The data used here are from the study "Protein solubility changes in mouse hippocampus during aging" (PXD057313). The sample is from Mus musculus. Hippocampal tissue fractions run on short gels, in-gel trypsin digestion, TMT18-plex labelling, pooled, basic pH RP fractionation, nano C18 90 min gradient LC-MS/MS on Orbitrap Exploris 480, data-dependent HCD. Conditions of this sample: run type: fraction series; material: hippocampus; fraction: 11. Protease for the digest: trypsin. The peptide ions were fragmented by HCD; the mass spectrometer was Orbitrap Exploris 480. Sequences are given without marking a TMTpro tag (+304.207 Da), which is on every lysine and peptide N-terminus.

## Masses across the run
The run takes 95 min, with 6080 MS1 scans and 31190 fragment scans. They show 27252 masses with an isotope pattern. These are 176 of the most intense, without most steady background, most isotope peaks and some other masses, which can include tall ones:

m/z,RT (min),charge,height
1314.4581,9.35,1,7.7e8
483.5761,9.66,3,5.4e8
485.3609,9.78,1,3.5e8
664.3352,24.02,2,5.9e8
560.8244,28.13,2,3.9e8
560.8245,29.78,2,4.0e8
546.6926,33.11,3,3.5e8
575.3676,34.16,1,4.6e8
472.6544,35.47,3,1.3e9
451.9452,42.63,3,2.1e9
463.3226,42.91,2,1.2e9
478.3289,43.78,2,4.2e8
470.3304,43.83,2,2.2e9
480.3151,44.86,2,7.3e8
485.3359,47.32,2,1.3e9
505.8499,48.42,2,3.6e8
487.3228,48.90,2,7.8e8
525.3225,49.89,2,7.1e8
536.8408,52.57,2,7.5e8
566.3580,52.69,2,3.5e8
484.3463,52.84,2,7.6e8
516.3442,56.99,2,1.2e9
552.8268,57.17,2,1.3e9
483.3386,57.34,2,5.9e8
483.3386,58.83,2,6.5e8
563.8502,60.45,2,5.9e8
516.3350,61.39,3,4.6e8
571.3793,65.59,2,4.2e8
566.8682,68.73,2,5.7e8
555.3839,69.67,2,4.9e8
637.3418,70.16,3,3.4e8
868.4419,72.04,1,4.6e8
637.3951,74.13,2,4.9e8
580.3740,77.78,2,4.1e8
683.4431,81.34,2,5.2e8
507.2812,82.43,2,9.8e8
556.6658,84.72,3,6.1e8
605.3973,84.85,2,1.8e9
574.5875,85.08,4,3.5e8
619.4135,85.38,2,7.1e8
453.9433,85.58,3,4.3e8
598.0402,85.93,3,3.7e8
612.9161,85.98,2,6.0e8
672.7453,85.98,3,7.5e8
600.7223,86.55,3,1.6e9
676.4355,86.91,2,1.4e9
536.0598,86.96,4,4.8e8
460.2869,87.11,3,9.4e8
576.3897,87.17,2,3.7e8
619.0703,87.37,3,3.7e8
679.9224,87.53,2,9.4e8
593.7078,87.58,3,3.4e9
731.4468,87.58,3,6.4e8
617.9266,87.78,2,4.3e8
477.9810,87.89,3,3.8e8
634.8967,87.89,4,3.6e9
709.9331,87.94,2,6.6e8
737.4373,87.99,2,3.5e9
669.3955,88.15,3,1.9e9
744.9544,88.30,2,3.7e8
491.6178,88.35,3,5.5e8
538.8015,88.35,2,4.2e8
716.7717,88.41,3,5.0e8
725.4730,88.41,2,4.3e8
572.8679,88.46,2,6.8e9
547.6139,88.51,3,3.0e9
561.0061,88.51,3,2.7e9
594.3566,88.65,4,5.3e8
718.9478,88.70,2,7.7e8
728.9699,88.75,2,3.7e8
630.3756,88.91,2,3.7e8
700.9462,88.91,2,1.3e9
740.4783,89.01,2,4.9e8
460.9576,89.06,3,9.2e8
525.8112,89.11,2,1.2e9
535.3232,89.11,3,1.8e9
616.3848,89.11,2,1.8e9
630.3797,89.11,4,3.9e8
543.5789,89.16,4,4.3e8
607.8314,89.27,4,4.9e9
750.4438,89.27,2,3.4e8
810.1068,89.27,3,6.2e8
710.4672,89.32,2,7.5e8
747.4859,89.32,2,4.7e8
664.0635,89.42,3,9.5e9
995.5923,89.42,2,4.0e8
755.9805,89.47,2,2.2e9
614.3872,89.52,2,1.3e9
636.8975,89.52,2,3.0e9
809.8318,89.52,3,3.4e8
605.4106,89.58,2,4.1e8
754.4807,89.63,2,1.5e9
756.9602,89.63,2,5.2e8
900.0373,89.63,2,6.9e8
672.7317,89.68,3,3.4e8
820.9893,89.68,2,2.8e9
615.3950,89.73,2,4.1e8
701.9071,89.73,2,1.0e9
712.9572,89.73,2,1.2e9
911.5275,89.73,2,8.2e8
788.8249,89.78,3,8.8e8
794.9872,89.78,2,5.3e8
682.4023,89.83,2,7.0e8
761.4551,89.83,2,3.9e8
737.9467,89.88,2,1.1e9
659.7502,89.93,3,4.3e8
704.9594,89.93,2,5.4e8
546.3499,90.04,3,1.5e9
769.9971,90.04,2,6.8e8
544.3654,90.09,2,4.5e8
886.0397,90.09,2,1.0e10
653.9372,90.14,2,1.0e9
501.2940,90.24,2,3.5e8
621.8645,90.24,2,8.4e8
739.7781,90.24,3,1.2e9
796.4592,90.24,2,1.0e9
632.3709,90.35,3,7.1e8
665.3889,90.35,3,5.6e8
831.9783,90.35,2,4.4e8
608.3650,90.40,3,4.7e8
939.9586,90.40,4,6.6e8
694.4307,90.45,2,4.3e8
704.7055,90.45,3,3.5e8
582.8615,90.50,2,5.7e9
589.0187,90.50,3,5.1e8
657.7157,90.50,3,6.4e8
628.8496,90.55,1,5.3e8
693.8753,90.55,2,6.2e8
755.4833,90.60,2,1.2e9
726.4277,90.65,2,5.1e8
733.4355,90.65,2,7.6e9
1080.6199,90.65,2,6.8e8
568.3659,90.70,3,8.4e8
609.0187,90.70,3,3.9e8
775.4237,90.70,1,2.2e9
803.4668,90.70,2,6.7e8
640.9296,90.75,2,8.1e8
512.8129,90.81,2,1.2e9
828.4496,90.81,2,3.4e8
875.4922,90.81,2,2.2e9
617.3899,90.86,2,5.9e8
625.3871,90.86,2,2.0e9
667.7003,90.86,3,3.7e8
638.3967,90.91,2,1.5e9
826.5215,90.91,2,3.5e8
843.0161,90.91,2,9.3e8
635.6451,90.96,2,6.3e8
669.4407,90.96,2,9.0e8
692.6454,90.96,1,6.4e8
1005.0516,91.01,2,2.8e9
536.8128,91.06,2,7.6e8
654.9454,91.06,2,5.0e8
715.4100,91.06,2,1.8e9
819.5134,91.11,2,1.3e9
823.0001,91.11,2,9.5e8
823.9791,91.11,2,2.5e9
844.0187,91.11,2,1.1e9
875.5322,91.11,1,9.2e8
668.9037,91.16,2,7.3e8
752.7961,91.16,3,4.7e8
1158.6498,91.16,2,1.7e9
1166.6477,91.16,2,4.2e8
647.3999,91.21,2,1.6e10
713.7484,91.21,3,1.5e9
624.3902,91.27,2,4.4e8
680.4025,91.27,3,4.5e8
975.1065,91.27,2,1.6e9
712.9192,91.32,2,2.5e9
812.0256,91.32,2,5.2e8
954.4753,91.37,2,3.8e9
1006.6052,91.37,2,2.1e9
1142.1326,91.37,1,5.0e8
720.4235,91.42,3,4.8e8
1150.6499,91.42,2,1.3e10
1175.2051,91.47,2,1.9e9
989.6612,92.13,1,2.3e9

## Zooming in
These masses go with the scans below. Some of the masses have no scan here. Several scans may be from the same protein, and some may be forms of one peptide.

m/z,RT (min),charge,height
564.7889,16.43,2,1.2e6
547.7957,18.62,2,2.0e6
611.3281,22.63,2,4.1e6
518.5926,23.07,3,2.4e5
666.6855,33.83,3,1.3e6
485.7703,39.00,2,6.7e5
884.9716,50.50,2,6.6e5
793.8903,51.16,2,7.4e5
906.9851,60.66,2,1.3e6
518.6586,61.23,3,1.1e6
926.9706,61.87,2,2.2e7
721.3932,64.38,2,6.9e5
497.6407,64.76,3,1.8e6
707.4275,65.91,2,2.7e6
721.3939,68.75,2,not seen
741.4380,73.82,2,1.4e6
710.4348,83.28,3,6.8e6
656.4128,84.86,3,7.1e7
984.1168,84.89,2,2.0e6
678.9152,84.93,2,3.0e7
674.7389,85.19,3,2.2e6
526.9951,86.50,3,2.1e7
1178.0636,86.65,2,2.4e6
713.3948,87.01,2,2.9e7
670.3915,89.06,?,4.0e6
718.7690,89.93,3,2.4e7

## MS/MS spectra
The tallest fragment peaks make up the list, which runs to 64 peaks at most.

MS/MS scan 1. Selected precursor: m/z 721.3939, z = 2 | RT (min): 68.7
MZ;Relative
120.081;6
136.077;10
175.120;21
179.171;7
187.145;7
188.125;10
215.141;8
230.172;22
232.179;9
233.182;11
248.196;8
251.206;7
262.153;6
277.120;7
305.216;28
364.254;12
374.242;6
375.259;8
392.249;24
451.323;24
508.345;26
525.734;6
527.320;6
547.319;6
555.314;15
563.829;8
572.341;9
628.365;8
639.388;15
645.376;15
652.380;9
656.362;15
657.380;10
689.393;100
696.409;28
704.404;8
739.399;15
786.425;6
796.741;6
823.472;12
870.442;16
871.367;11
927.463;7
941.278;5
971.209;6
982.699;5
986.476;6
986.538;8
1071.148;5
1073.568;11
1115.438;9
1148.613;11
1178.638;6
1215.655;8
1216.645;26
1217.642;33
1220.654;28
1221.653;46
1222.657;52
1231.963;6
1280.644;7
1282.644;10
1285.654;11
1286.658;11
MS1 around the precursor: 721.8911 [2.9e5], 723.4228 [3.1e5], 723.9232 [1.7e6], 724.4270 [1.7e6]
Suggested sequence: SYTM(+15.99)MGK
How sure: 0.95
Source protein: Kinesin-like protein KIF1A (Kif1a, P33173) (or a close relative)
Identified fragments:
136.077 → immonium Y
305.216 → intact tag
364.254 → a1
392.249 → b1
451.323 → y1
508.345 → y2
527.320 → a2
555.314 → b2
628.365 → a3
639.388 → y3
656.362 → b3
689.393 → precursor-CH4SO 2+
739.399 → b4-CH4SO
786.425 → y4
823.472 → y5-CH4SO
870.442 → y5-NH3
927.463 → b6-CH4SO
986.538 → y6-CH4SO

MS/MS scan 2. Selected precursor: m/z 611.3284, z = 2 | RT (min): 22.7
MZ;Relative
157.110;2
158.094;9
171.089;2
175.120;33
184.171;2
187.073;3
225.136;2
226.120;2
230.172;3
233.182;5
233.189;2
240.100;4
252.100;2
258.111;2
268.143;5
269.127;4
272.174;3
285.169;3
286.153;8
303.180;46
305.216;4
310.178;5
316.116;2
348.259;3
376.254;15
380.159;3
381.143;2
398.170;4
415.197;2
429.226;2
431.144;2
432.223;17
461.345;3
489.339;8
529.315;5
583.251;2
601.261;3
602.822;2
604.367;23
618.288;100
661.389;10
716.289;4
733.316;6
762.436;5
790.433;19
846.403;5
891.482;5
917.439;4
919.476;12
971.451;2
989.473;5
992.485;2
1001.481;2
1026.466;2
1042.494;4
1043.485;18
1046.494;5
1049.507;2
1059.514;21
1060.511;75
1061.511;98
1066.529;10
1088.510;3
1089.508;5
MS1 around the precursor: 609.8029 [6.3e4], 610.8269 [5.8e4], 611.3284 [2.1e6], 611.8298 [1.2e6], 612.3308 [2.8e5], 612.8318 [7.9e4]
Suggested sequence: AIDGEEQR
How sure: 0.99
Source protein: Transcriptional regulator ATRX (Atrx, Q61687)
Identified fragments:
157.110 → y1-H2O
158.094 → y1-NH3
175.120 → y1
187.073 → internal GE
240.100 → internal EQ-H2O
258.111 → internal EQ
285.169 → y2-H2O
286.153 → y2-NH3
303.180 → y2
305.216 → intact tag
316.116 → internal GEE
348.259 → a1
376.254 → b1
415.197 → y3-NH3
431.144 → internal DGEE
432.223 → y3
461.345 → a2
489.339 → b2
601.261 → y5-NH3
604.367 → b3
618.288 → y5
661.389 → b4
716.289 → y6-NH3
733.316 → y6
762.436 → a5
790.433 → b5
846.403 → y7
891.482 → a6
919.476 → b6

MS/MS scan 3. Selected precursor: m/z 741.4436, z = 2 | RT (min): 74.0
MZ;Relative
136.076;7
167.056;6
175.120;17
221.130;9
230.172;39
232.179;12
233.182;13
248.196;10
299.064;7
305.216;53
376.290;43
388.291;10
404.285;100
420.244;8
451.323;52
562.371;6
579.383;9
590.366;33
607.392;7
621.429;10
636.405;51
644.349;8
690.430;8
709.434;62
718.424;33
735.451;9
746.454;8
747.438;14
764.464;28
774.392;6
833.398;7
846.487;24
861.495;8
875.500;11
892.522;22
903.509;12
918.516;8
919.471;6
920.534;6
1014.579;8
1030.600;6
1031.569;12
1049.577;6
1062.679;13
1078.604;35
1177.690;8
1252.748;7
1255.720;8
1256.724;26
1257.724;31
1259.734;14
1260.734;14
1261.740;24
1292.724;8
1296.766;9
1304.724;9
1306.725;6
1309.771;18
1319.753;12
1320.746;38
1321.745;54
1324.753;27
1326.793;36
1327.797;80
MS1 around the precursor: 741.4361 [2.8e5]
Suggested sequence: VWQQGQK
How sure: 0.99
Source protein: Calcineurin-binding protein cabin-1 (Cabin1, G3X8Q1)
Identified fragments:
305.216 → intact tag
376.290 → a1
404.285 → b1
451.323 → y1
562.371 → a2
579.383 → y2
590.366 → b2
636.405 → y3
690.430 → a3
718.424 → b3
746.454 → y4-H2O
747.438 → y4-NH3
764.464 → y4
846.487 → b4
875.500 → y5-NH3
892.522 → y5
903.509 → b5
1031.569 → b6
1078.604 → y6

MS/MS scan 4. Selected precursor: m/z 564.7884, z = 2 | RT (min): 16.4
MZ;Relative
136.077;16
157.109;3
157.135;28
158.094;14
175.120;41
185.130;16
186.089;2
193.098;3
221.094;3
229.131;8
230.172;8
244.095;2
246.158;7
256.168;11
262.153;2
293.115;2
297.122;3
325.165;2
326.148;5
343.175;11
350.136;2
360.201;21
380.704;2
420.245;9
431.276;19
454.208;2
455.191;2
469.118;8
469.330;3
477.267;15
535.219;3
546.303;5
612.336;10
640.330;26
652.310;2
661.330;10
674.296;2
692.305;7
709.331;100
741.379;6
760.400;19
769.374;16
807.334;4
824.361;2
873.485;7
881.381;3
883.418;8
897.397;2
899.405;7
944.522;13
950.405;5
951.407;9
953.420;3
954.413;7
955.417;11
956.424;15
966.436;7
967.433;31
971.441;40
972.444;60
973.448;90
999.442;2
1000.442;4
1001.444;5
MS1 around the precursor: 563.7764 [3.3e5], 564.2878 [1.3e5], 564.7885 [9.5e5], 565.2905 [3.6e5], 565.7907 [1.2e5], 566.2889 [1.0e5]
Suggested sequence: DGYENAR
How sure: 0.99
Source protein: [Pyruvate dehydrogenase (acetyl-transferring)] kinase isozyme 1, mitochondrial (Pdk1, Q8BFP9)
Identified fragments:
136.077 → immonium Y
157.109 → y1-H2O
158.094 → y1-NH3
175.120 → y1
229.131 → y2-NH3
246.158 → y2
343.175 → y3-NH3
350.136 → internal GYE
360.201 → y3
420.245 → b1
477.267 → b2
612.336 → a3
640.330 → b3
652.310 → y5
692.305 → y6-NH3
709.331 → y6
741.379 → a4
769.374 → b4
883.418 → b5

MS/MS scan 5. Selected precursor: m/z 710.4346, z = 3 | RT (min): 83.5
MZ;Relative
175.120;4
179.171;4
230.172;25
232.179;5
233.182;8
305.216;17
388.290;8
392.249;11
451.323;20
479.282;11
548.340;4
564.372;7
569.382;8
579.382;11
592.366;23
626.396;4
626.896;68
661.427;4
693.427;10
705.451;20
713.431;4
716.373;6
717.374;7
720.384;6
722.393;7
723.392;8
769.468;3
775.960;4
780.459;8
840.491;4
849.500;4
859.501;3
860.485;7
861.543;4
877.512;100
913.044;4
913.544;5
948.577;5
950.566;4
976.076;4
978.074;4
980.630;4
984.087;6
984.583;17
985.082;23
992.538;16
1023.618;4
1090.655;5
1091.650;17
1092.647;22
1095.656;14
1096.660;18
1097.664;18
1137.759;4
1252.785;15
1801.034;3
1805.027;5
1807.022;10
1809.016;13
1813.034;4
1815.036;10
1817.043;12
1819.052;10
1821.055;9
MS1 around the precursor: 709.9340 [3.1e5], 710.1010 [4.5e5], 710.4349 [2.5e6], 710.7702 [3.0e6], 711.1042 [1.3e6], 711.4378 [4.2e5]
Suggested sequence: SSIIKDPSNQK
How sure: 0.99
Source protein: Inactive phospholipase C-like protein 1 (Plcl1, Q3USB7)
Identified fragments:
305.216 → intact tag
392.249 → b1
451.323 → y1
479.282 → b2
548.340 → internal KD
564.372 → a3
569.382 → b5 2+
579.382 → y2
592.366 → b3
626.896 → b6 2+
661.427 → internal IKD
693.427 → y3
705.451 → b4
769.468 → y8 2+
775.960 → b9 2+
780.459 → y4
859.501 → y5-H2O
860.485 → y5-NH3
877.512 → y5
992.538 → y6
1137.759 → b5
1252.785 → b6

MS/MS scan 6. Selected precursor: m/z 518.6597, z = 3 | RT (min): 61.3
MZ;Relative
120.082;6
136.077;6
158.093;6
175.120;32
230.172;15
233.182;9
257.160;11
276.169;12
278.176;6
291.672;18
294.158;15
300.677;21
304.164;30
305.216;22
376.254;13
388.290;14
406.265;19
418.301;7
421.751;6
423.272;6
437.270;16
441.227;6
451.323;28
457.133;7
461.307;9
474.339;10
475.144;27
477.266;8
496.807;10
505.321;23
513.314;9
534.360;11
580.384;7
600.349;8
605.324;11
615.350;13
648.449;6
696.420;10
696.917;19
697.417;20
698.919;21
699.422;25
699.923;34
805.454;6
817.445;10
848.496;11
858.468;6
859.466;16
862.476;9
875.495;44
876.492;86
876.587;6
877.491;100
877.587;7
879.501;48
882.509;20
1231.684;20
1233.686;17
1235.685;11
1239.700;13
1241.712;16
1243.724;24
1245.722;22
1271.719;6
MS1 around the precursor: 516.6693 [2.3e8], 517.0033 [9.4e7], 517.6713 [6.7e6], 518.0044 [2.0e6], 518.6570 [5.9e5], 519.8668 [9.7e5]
Suggested sequence: KLLSAEER
How sure: 0.90
Source protein: Septin-5 (Septin5, Q9Z2Q6)
Identified fragments:
158.093 → y1-NH3
175.120 → y1
304.164 → y2
305.216 → intact tag
817.445 → y7

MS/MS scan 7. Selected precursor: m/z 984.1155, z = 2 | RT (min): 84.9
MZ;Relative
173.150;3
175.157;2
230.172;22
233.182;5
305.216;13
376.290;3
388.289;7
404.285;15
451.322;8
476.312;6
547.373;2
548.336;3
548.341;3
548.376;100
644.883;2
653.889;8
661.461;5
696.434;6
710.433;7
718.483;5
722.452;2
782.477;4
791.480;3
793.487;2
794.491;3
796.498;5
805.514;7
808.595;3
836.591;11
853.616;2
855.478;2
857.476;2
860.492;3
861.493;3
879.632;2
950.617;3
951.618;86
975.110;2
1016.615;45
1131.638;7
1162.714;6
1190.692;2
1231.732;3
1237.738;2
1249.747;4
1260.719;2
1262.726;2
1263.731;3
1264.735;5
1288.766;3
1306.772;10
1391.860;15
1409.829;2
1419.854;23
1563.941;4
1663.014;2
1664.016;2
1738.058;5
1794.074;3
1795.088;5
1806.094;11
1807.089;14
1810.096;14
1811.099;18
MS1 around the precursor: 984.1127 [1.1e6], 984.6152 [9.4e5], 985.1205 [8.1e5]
Suggested sequence: VKDPNSGLPK
How sure: 0.99
Source protein: Drebrin-like protein (Dbnl, Q62418)
Identified fragments:
305.216 → intact tag
376.290 → a1
404.285 → b1
451.322 → y1
548.341 → internal KD
548.376 → y2
644.883 → b7-H2O 2+
653.889 → b7 2+
661.461 → y3
710.433 → b8 2+
718.483 → y4
782.477 → y9 2+
805.514 → y5
808.595 → a2
836.591 → b2
951.618 → b3
975.110 → precursor-H2O 2+
1016.615 → y7
1131.638 → y8
1162.714 → b5
1231.732 → b6-H2O
1249.747 → b6
1288.766 → b7-H2O
1306.772 → b7
1391.860 → a8
1419.854 → b8
1563.941 → y9

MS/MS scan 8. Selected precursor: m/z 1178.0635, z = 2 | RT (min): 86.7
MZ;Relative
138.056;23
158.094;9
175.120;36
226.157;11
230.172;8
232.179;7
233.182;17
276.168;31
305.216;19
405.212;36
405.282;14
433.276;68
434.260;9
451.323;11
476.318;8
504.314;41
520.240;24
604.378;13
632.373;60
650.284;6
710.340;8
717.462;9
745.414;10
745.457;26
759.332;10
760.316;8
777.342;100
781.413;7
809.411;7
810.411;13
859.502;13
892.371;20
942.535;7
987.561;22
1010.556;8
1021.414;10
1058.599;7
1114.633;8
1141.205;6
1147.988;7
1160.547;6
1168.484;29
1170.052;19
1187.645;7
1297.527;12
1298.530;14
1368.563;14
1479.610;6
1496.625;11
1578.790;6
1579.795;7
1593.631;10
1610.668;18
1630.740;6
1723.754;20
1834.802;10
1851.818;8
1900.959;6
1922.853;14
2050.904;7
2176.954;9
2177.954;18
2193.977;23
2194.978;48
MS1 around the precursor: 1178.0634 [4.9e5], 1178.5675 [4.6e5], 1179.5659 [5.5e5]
Suggested sequence: QAQLNQAEFEDQEDETR
How sure: 0.99
Source protein: MKIAA0187 protein (Bms1, Q6ZQH0)
Identified fragments:
158.094 → y1-NH3
175.120 → y1
276.168 → y2
305.216 → intact tag
405.212 → y3
405.282 → a1
433.276 → b1
476.318 → a2
504.314 → b2
520.240 → y4
604.378 → a3
632.373 → b3
717.462 → a4
745.457 → b4
759.332 → y6-H2O
760.316 → y6-NH3
777.342 → y6
859.502 → b5
892.371 → y7
987.561 → b6
1021.414 → y8
1058.599 → b7
1168.484 → y9
1187.645 → b8
1297.527 → y10
1298.530 → y10 isotope
1368.563 → y11
1479.610 → y12-NH3
1496.625 → y12
1578.790 → b11
1579.795 → b11 isotope
1593.631 → y13-NH3
1610.668 → y13
1723.754 → y14
1851.818 → y15
1922.853 → y16

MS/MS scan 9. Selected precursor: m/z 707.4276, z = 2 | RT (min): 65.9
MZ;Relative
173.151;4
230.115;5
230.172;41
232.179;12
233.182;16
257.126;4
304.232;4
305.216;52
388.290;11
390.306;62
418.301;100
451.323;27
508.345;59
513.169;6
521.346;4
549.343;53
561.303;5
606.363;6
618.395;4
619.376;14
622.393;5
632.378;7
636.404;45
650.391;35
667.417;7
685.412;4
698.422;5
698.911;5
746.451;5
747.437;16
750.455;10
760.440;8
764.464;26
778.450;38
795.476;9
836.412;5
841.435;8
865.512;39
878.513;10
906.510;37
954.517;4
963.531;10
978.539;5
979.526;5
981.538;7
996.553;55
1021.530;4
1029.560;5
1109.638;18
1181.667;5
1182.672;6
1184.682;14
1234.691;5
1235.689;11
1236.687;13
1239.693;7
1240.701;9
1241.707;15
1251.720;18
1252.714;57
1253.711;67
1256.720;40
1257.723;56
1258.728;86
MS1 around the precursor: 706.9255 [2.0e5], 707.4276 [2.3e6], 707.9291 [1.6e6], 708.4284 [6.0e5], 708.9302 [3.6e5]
Suggested sequence: IMTQQGK
How sure: 0.99
Source protein: Isoform NNOS Mu of Nitric oxide synthase 1 (Nos1, Q9Z0J4-5) (or a close relative)
Identified fragments:
230.115 → internal TQ
257.126 → internal QQ
305.216 → intact tag
390.306 → a1
418.301 → b1
451.323 → y1
508.345 → y2
521.346 → a2
549.343 → b2
618.395 → y3-H2O
619.376 → y3-NH3
622.393 → a3
632.378 → b3-H2O
636.404 → y3
650.391 → b3
698.422 → precursor-H2O 2+
698.911 → precursor-NH3 2+
746.451 → y4-H2O
747.437 → y4-NH3
750.455 → a4
760.440 → b4-H2O
764.464 → y4
778.450 → b4
865.512 → y5
878.513 → a5
906.510 → b5
963.531 → b6
978.539 → y6-H2O
979.526 → y6-NH3
996.553 → y6

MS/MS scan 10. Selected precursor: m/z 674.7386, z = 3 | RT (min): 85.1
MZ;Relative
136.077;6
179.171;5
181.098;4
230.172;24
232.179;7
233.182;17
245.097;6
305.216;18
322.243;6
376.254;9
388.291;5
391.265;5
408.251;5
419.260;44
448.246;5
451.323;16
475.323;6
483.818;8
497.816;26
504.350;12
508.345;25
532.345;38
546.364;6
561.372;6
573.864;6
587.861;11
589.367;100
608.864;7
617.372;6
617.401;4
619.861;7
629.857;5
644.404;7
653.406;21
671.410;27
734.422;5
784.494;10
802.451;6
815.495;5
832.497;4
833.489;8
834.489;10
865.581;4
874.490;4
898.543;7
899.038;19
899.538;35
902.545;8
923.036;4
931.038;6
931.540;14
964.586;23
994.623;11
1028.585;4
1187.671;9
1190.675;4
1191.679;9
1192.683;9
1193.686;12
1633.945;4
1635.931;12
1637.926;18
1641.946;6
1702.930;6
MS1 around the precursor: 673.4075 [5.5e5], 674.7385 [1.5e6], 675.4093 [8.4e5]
Suggested sequence: GKAEPM(+15.99)IYGK
How sure: 0.99
Source protein: G protein-regulated inducer of neurite outgrowth 1 (Gprin1, Q3UNH4)
Identified fragments:
136.077 → immonium Y
305.216 → intact tag
451.323 → y1
497.816 → b4 2+
508.345 → y2
619.861 → b6 2+
653.406 → precursor-CH4SO 3+
671.410 → y3
784.494 → y4
865.581 → b3
964.586 → y6-CH4SO
994.623 → b4
1028.585 → y6

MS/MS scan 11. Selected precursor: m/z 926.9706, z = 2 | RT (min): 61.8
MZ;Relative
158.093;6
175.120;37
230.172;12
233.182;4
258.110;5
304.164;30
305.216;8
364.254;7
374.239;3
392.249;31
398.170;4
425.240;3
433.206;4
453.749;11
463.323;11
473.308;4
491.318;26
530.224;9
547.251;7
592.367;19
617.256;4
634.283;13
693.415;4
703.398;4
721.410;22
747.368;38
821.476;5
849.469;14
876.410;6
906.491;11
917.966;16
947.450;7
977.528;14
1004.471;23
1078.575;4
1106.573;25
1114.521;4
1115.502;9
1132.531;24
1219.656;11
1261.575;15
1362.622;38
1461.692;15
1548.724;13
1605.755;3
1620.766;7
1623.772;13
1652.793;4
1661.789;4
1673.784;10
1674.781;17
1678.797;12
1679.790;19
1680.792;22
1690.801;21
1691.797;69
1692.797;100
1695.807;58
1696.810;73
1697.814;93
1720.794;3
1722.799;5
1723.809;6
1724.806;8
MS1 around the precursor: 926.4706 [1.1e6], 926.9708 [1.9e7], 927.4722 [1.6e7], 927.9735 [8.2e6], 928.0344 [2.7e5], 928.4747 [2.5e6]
Suggested sequence: SVTEQGAELSNEER
How sure: 0.99
Source protein: 14-3-3 protein zeta/delta (Ywhaz, P63101)
Identified fragments:
158.093 → y1-NH3
175.120 → y1
258.110 → internal EQ
304.164 → y2
305.216 → intact tag
364.254 → a1
392.249 → b1
433.206 → y3
463.323 → a2
473.308 → b2-H2O
491.318 → b2
530.224 → y4-NH3
547.251 → y4
592.367 → b3
617.256 → y5-NH3
634.283 → y5
693.415 → a4
703.398 → b4-H2O
721.410 → b4
747.368 → y6
821.476 → a5
849.469 → b5
876.410 → y7
906.491 → b6
917.966 → precursor-H2O 2+
947.450 → y8
977.528 → b7
1004.471 → y9
1078.575 → a8
1106.573 → b8
1114.521 → y10-H2O
1115.502 → y10-NH3
1132.531 → y10
1219.656 → b9
1261.575 → y11
1362.622 → y12
1461.692 → y13
1661.789 → b13-NH3

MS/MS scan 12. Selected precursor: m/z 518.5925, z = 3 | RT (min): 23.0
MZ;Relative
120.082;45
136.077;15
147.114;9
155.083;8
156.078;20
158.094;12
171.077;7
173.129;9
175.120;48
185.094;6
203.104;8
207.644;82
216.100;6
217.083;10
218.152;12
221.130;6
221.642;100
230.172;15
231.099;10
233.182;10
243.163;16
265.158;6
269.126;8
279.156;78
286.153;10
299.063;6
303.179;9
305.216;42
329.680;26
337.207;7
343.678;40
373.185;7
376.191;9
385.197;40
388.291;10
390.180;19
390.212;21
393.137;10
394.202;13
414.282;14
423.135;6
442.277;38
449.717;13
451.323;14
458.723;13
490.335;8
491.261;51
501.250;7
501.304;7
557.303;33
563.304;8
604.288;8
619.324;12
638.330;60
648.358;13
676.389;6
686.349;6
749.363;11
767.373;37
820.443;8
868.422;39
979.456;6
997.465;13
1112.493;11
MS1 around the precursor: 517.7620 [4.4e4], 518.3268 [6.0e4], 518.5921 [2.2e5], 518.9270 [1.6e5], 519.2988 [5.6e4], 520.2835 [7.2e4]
Suggested sequence: HDETEFTSQR
How sure: 0.99
Source protein: Terminal uridylyltransferase 4 (Tut4, B2RX14)
Identified fragments:
120.082 → immonium F
158.094 → y1-NH3
175.120 → y1
203.104 → internal ET-CO
216.100 → internal SQ
221.642 → b1 2+
231.099 → internal ET
279.156 → b2 2+
286.153 → y2-NH3
303.179 → y2
305.216 → intact tag
343.678 → b3 2+
373.185 → y3-NH3
385.197 → b4-H2O 2+
390.212 → y3
394.202 → b4 2+
414.282 → a1
442.277 → b1
449.717 → b5-H2O 2+
458.723 → b5 2+
491.261 → y4
557.303 → b2
638.330 → y5
686.349 → b3
749.363 → y6-H2O
767.373 → y6
868.422 → y7
979.456 → y8-H2O
997.465 → y8
1112.493 → y9

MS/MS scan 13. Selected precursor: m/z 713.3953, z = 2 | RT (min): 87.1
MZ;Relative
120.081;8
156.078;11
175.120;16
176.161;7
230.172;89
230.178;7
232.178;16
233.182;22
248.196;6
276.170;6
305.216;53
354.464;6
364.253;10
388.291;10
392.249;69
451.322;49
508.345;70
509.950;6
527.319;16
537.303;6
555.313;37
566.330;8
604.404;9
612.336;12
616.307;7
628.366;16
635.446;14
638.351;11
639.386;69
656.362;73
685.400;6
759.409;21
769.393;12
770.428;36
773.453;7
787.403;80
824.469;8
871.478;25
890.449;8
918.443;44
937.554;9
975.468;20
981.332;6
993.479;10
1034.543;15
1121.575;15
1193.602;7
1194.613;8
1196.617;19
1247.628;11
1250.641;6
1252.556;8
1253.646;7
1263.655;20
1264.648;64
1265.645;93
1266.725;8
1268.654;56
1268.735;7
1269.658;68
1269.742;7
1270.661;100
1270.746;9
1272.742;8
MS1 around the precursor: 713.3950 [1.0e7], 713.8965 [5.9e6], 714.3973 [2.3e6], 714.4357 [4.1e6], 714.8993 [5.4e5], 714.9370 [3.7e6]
Compared with scan 1, this peptide measures about 16.00 Da lighter. Recurring here: that scan's b1, b2, b3, y1, y2 and y3. Shifted by that mass: that scan's y4 to 770.428.
Suggested sequence: SYTMMGK
How sure: 0.99
Source protein: Kinesin-like protein KIF1A (Kif1a, P33173) (or a close relative)
Identified fragments:
305.216 → intact tag
364.253 → a1
392.249 → b1
451.322 → y1
508.345 → y2
527.319 → a2
537.303 → b2-H2O
555.313 → b2
628.366 → a3
638.351 → b3-H2O
639.386 → y3
656.362 → b3
759.409 → a4
769.393 → b4-H2O
770.428 → y4
787.403 → b4
871.478 → y5
890.449 → a5
918.443 → b5
975.468 → b6
1034.543 → y6

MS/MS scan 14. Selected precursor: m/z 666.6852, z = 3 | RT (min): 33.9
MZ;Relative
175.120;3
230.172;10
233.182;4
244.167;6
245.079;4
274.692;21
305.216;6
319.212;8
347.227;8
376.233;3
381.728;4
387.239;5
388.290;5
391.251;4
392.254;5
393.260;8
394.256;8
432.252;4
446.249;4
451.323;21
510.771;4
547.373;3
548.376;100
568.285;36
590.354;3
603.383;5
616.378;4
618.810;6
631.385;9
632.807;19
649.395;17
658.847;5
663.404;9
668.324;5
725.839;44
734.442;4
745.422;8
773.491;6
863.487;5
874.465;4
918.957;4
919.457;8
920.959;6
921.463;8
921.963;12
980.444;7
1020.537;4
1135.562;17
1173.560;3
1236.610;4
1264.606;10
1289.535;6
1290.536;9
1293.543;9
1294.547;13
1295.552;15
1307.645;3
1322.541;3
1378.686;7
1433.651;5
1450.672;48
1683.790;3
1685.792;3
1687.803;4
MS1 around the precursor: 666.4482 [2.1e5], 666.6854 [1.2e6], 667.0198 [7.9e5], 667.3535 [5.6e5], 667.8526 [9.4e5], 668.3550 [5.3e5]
Suggested sequence: RTAEEEDEADPK
How sure: 0.99
Source protein: Ptms protein (Ptms, Q66JR8)
Identified fragments:
245.079 → internal ED
274.692 → y2 2+
305.216 → intact tag
381.728 → b4 2+
446.249 → b5 2+
451.323 → y1
510.771 → b6 2+
548.376 → y2
568.285 → b7 2+
616.378 → b3-NH3
618.810 → y8 2+
632.807 → b8 2+
663.404 → y3
668.324 → b9 2+
725.839 → b10 2+
734.442 → y4
745.422 → b4-NH3
863.487 → y5
874.465 → b5-NH3
1020.537 → b6
1135.562 → b7
1236.610 → y8
1264.606 → b8
1433.651 → b10-NH3
1450.672 → b10

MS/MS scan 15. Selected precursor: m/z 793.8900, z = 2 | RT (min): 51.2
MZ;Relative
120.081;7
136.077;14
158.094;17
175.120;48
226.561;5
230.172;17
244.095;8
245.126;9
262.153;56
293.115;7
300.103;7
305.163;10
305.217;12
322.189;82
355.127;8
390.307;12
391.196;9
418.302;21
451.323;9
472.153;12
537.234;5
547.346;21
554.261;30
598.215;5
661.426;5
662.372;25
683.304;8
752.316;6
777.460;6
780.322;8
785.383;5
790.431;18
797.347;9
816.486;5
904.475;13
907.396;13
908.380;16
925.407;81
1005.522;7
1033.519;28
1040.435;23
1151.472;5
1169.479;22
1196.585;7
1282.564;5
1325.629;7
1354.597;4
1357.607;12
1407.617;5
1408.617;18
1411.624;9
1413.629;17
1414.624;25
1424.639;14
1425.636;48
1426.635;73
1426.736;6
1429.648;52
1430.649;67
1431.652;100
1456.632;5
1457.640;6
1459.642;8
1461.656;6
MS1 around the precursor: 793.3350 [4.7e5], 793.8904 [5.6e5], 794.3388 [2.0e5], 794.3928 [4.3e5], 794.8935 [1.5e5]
Suggested sequence: LEDQNEYESR
How sure: 0.99
Source protein: Oxysterol-binding protein-related protein 9 (Osbpl9, A2A8Z1)
Identified fragments:
136.077 → immonium Y
158.094 → y1-NH3
175.120 → y1
244.095 → internal DQ
245.126 → y2-NH3
262.153 → y2
293.115 → internal EY
305.217 → intact tag
390.307 → a1
391.196 → y3
418.302 → b1
537.234 → y4-NH3
547.346 → b2
554.261 → y4
662.372 → b3
683.304 → y5
780.322 → y6-NH3
785.383 → precursor-NH3 2+
790.431 → b4
797.347 → y6
904.475 → b5
907.396 → y7-H2O
908.380 → y7-NH3
925.407 → y7
1005.522 → a6
1033.519 → b6
1040.435 → y8
1151.472 → y9-H2O
1169.479 → y9
1196.585 → b7
1325.629 → b8

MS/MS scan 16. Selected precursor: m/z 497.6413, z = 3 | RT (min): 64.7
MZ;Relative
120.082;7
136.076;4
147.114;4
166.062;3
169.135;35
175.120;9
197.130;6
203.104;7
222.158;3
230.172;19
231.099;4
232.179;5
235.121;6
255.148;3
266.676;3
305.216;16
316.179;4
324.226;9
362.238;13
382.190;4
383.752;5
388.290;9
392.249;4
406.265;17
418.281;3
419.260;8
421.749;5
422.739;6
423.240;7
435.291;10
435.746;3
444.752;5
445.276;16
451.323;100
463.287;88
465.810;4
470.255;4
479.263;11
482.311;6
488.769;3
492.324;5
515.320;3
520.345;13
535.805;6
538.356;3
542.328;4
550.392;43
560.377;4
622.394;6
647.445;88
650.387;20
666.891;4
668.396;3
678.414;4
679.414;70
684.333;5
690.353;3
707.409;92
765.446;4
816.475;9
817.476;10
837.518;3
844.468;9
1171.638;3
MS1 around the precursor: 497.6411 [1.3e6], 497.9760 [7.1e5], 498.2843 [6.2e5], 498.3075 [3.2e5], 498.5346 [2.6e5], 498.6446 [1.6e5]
Suggested sequence: GTPFHPVK
How sure: 0.98
Source protein: tRNA (uracil-5-)-methyltransferase homolog A (Trmt2a, Q8BNV1)
Identified fragments:
120.082 → immonium F
169.135 → internal PV-CO
197.130 → internal PV
235.121 → internal HP
305.216 → intact tag
324.226 → y3 2+
362.238 → b1
382.190 → internal PFH
422.739 → b5 2+
435.291 → a2
445.276 → b2-H2O
451.323 → y1
463.287 → b2
542.328 → b3-H2O
550.392 → y2
647.445 → y3
679.414 → a4
707.409 → b4
816.475 → a5
844.468 → b5

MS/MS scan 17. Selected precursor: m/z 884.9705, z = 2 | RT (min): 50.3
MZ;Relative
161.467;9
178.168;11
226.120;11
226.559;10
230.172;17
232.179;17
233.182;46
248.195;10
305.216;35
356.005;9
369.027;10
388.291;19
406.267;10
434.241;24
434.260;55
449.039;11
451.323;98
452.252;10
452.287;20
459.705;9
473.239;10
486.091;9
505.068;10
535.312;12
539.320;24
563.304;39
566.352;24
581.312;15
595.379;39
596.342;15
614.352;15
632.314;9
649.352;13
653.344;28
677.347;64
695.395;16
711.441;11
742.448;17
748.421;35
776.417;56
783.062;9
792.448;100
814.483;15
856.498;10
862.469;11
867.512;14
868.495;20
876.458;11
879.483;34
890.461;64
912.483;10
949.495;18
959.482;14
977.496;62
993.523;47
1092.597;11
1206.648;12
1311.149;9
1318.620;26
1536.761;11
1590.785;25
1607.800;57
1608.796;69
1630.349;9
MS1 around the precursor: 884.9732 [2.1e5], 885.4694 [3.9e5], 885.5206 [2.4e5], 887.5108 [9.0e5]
Suggested sequence: EENVNSPEDK
How sure: 0.99
Source protein: Transcriptional regulator ATRX (Atrx, Q61687)
Identified fragments:
305.216 → intact tag
406.267 → a1
434.260 → b1
451.323 → y1
535.312 → a2
563.304 → b2
566.352 → y2
649.352 → a3
677.347 → b3
695.395 → y3
748.421 → a4
776.417 → b4
792.448 → y4
862.469 → a5
876.458 → precursor-NH3 2+
879.483 → y5
890.461 → b5
949.495 → a6
959.482 → b6-H2O
977.496 → b6
993.523 → y6
1092.597 → y7
1206.648 → y8
1318.620 → b9

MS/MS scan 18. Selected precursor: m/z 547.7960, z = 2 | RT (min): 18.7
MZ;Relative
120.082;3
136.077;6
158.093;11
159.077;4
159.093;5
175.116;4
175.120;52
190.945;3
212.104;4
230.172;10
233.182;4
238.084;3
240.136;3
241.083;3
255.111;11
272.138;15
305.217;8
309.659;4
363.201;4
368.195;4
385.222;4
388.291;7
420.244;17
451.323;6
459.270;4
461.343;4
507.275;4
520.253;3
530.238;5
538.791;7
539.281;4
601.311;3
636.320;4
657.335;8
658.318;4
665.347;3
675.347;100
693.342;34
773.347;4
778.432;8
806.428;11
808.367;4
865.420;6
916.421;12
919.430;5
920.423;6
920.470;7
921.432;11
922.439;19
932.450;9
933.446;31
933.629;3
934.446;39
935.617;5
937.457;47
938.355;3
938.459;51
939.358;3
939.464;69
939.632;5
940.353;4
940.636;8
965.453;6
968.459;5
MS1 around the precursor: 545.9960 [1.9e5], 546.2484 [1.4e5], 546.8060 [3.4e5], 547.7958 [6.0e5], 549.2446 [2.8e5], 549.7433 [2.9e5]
Suggested sequence: DESGLNR
How sure: 0.85
Source protein: Septin-5 (Septin5, Q9Z2Q6) (or a close relative)
Identified fragments:
158.093 → y1-NH3
175.120 → y1
272.138 → y2-NH3
305.217 → intact tag
385.222 → y3-NH3
420.244 → b1
459.270 → y4
538.791 → precursor-H2O 2+
539.281 → precursor-NH3 2+
636.320 → b3
657.335 → y6-H2O
658.318 → y6-NH3
665.347 → a4
675.347 → y6
693.342 → b4
778.432 → a5
806.428 → b5
920.470 → b6

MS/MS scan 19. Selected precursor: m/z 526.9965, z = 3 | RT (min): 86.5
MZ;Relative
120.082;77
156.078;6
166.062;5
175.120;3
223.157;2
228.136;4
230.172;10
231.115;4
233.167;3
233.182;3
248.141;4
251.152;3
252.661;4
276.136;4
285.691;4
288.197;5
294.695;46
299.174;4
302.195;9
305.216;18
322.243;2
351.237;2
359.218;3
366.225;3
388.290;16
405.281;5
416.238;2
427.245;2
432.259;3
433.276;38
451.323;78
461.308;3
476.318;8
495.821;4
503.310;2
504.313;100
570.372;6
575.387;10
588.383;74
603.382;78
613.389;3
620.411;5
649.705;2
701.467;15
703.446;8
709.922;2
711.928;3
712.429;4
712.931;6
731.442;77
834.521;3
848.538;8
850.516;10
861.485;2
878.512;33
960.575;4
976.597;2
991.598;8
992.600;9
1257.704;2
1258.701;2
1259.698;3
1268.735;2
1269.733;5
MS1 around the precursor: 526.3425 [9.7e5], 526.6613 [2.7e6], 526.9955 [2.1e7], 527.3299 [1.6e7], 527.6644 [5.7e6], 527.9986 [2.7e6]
Suggested sequence: QAVQFIHK
How sure: 0.99
Source protein: Nuclear receptor-interacting protein 3 (Nrip3, Q9JJR9)
Identified fragments:
120.082 → immonium F
223.157 → internal IH-CO
228.136 → internal VQ
248.141 → internal QF-CO
251.152 → internal IH
276.136 → internal QF
294.695 → y2 2+
299.174 → internal AVQ
305.216 → intact tag
351.237 → y3 2+
405.281 → a1
433.276 → b1
451.323 → y1
476.318 → a2
504.313 → b2
570.372 → y2-H2O
575.387 → a3
588.383 → y2
603.382 → b3
701.467 → y3
703.446 → a4
731.442 → b4
848.538 → y4
850.516 → a5
861.485 → b5-NH3
878.512 → b5
976.597 → y5
991.598 → b6
992.600 → b6 isotope

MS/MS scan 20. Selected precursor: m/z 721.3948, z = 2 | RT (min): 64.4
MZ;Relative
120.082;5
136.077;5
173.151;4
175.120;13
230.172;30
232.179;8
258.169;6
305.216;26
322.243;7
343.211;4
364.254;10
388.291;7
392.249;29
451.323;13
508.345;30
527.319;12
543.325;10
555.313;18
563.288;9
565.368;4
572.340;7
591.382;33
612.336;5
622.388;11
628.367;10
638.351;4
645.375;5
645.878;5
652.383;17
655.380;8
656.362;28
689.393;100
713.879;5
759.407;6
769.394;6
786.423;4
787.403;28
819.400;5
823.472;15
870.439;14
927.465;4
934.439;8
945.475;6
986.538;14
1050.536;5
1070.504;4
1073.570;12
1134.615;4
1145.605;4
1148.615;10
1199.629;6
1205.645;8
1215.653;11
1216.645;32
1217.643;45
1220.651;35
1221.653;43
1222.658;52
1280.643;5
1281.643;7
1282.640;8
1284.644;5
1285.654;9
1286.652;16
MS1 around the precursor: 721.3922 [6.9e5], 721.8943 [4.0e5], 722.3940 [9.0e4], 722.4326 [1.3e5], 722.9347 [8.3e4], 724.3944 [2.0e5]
Same precursor as scan 1, but 4 min earlier. A modification may sit on another residue here, which would move the fragments between the two sites. Recurring here: that scan's b1, b2, b3, y1, y2 and y4.
Suggested sequence: SYTMM(+15.99)GK
How sure: 0.99
Source protein: Kinesin-like protein KIF1A (Kif1a, P33173) (or a close relative)
Identified fragments:
136.077 → immonium Y
305.216 → intact tag
364.254 → a1
392.249 → b1
451.323 → y1
508.345 → y2
527.319 → a2
555.313 → b2
591.382 → y3-CH4SO
628.367 → a3
638.351 → b3-H2O
655.380 → y3
656.362 → b3
689.393 → precursor-CH4SO 2+
759.407 → a4
769.394 → b4-H2O
786.423 → y4
787.403 → b4
823.472 → y5-CH4SO
870.439 → y5-NH3
927.465 → b6-CH4SO
934.439 → b5
986.538 → y6-CH4SO
1050.536 → y6

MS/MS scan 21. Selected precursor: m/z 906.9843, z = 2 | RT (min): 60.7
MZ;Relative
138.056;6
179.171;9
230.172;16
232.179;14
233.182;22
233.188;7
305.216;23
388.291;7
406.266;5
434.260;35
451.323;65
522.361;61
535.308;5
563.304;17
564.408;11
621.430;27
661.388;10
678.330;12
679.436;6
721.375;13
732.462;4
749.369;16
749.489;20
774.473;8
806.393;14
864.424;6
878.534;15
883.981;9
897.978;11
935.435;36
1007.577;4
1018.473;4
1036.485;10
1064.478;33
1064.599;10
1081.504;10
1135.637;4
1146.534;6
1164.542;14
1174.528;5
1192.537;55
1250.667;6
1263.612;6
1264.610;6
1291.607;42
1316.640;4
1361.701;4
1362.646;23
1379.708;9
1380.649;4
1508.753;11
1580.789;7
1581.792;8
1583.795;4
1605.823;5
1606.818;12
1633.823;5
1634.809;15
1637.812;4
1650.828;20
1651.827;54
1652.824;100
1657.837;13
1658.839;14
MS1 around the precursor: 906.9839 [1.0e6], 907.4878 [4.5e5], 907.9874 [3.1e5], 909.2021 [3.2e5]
Suggested sequence: EEDQEEAAKR
How sure: 0.90
Source protein: Ribosome biogenesis regulatory protein homolog (Rrs1, Q9CYH6)
Identified fragments:
305.216 → intact tag
406.266 → a1
434.260 → b1
535.308 → a2
563.304 → b2
678.330 → b3
732.462 → y4-NH3
749.489 → y4
806.393 → b4
878.534 → y5
897.978 → precursor-H2O 2+
935.435 → b5
1007.577 → y6
1036.485 → a6
1064.478 → b6
1135.637 → y7
1250.667 → y8
1361.701 → y9-H2O
1379.708 → y9

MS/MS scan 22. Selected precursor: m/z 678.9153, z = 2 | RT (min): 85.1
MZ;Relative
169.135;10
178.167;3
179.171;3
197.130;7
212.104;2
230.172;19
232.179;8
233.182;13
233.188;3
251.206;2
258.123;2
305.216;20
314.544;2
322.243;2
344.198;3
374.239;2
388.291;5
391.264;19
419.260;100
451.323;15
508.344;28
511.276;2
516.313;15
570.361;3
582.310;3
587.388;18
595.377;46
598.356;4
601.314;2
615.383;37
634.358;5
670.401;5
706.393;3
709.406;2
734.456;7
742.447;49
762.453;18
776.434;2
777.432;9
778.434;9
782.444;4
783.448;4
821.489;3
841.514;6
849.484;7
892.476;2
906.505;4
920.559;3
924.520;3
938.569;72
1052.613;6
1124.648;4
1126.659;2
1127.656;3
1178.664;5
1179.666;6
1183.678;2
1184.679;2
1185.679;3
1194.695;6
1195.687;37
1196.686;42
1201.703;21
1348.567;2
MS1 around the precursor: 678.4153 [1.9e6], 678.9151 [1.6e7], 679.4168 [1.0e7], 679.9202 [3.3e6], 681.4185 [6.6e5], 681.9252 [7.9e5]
Suggested sequence: NPVFSGK
How sure: 0.99
Source protein: G protein-regulated inducer of neurite outgrowth 1 (Gprin1, Q3UNH4)
Identified fragments:
169.135 → internal PV-CO
197.130 → internal PV
305.216 → intact tag
344.198 → internal PVF
391.264 → a1
419.260 → b1
451.323 → y1
508.344 → y2
516.313 → b2
587.388 → a3
595.377 → y3
598.356 → b3-NH3
615.383 → b3
670.401 → precursor-NH3 2+
734.456 → a4
742.447 → y4
762.453 → b4
821.489 → a5
841.514 → y5
849.484 → b5
906.505 → b6
920.559 → y6-H2O
938.569 → y6

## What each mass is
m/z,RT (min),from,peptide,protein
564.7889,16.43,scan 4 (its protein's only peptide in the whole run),DGYENAR,Pdk1 (rests on one peptide)
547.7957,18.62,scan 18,DESGLNR,Septin5 (or a close relative)
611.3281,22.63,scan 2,AIDGEEQR,Atrx
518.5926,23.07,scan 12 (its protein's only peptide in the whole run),HDETEFTSQR,Tut4 (rests on one peptide)
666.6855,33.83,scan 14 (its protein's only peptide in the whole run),RTAEEEDEADPK,Ptms (rests on one peptide)
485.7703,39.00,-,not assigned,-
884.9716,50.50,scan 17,EENVNSPEDK,Atrx
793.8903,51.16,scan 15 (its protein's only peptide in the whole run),LEDQNEYESR,Osbpl9 (rests on one peptide)
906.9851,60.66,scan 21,EEDQEEAAKR,Rrs1
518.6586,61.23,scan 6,KLLSAEER,Septin5
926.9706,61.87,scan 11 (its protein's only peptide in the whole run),SVTEQGAELSNEER,Ywhaz (rests on one peptide)
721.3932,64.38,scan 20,SYTMM(+15.99)GK,Kif1a (or a close relative)
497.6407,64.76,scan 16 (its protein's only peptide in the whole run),GTPFHPVK,Trmt2a (rests on one peptide)
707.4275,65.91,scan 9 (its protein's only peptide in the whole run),IMTQQGK,Nos1 (or a close relative) (rests on one peptide)
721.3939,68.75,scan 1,SYTM(+15.99)MGK,Kif1a (or a close relative)
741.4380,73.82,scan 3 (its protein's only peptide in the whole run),VWQQGQK,Cabin1 (rests on one peptide)
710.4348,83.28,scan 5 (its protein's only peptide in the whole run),SSIIKDPSNQK,Plcl1 (rests on one peptide)
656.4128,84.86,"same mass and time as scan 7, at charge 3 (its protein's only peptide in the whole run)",VKDPNSGLPK,Dbnl (rests on one peptide)
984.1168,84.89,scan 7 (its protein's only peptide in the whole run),VKDPNSGLPK,Dbnl (rests on one peptide)
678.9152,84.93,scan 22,NPVFSGK,Gprin1
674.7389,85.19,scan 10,GKAEPM(+15.99)IYGK,Gprin1
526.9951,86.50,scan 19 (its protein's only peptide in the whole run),QAVQFIHK,Nrip3 (rests on one peptide)
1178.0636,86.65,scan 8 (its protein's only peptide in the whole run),QAQLNQAEFEDQEDETR,Bms1 (rests on one peptide)
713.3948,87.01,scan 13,SYTMMGK,Kif1a (or a close relative)
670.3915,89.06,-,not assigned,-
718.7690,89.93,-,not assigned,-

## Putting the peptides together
- Scans 2 and 17: 2 peptides of Transcriptional regulator ATRX (Atrx, Q61687). These scans cover residues 469-476 and 907-916 of its 2476 residues.
- Scans 6 and 18: 2 peptides of Septin-5 (Septin5, Q9Z2Q6). These scans cover residues 74-81 and 139-145 of its 369 residues. 1 of the peptides could also come from a close relative.
- Scans 10 and 22: 2 peptides of G protein-regulated inducer of neurite outgrowth 1 (Gprin1, Q3UNH4). These scans cover residues 99-105 and 136-145 of its 932 residues.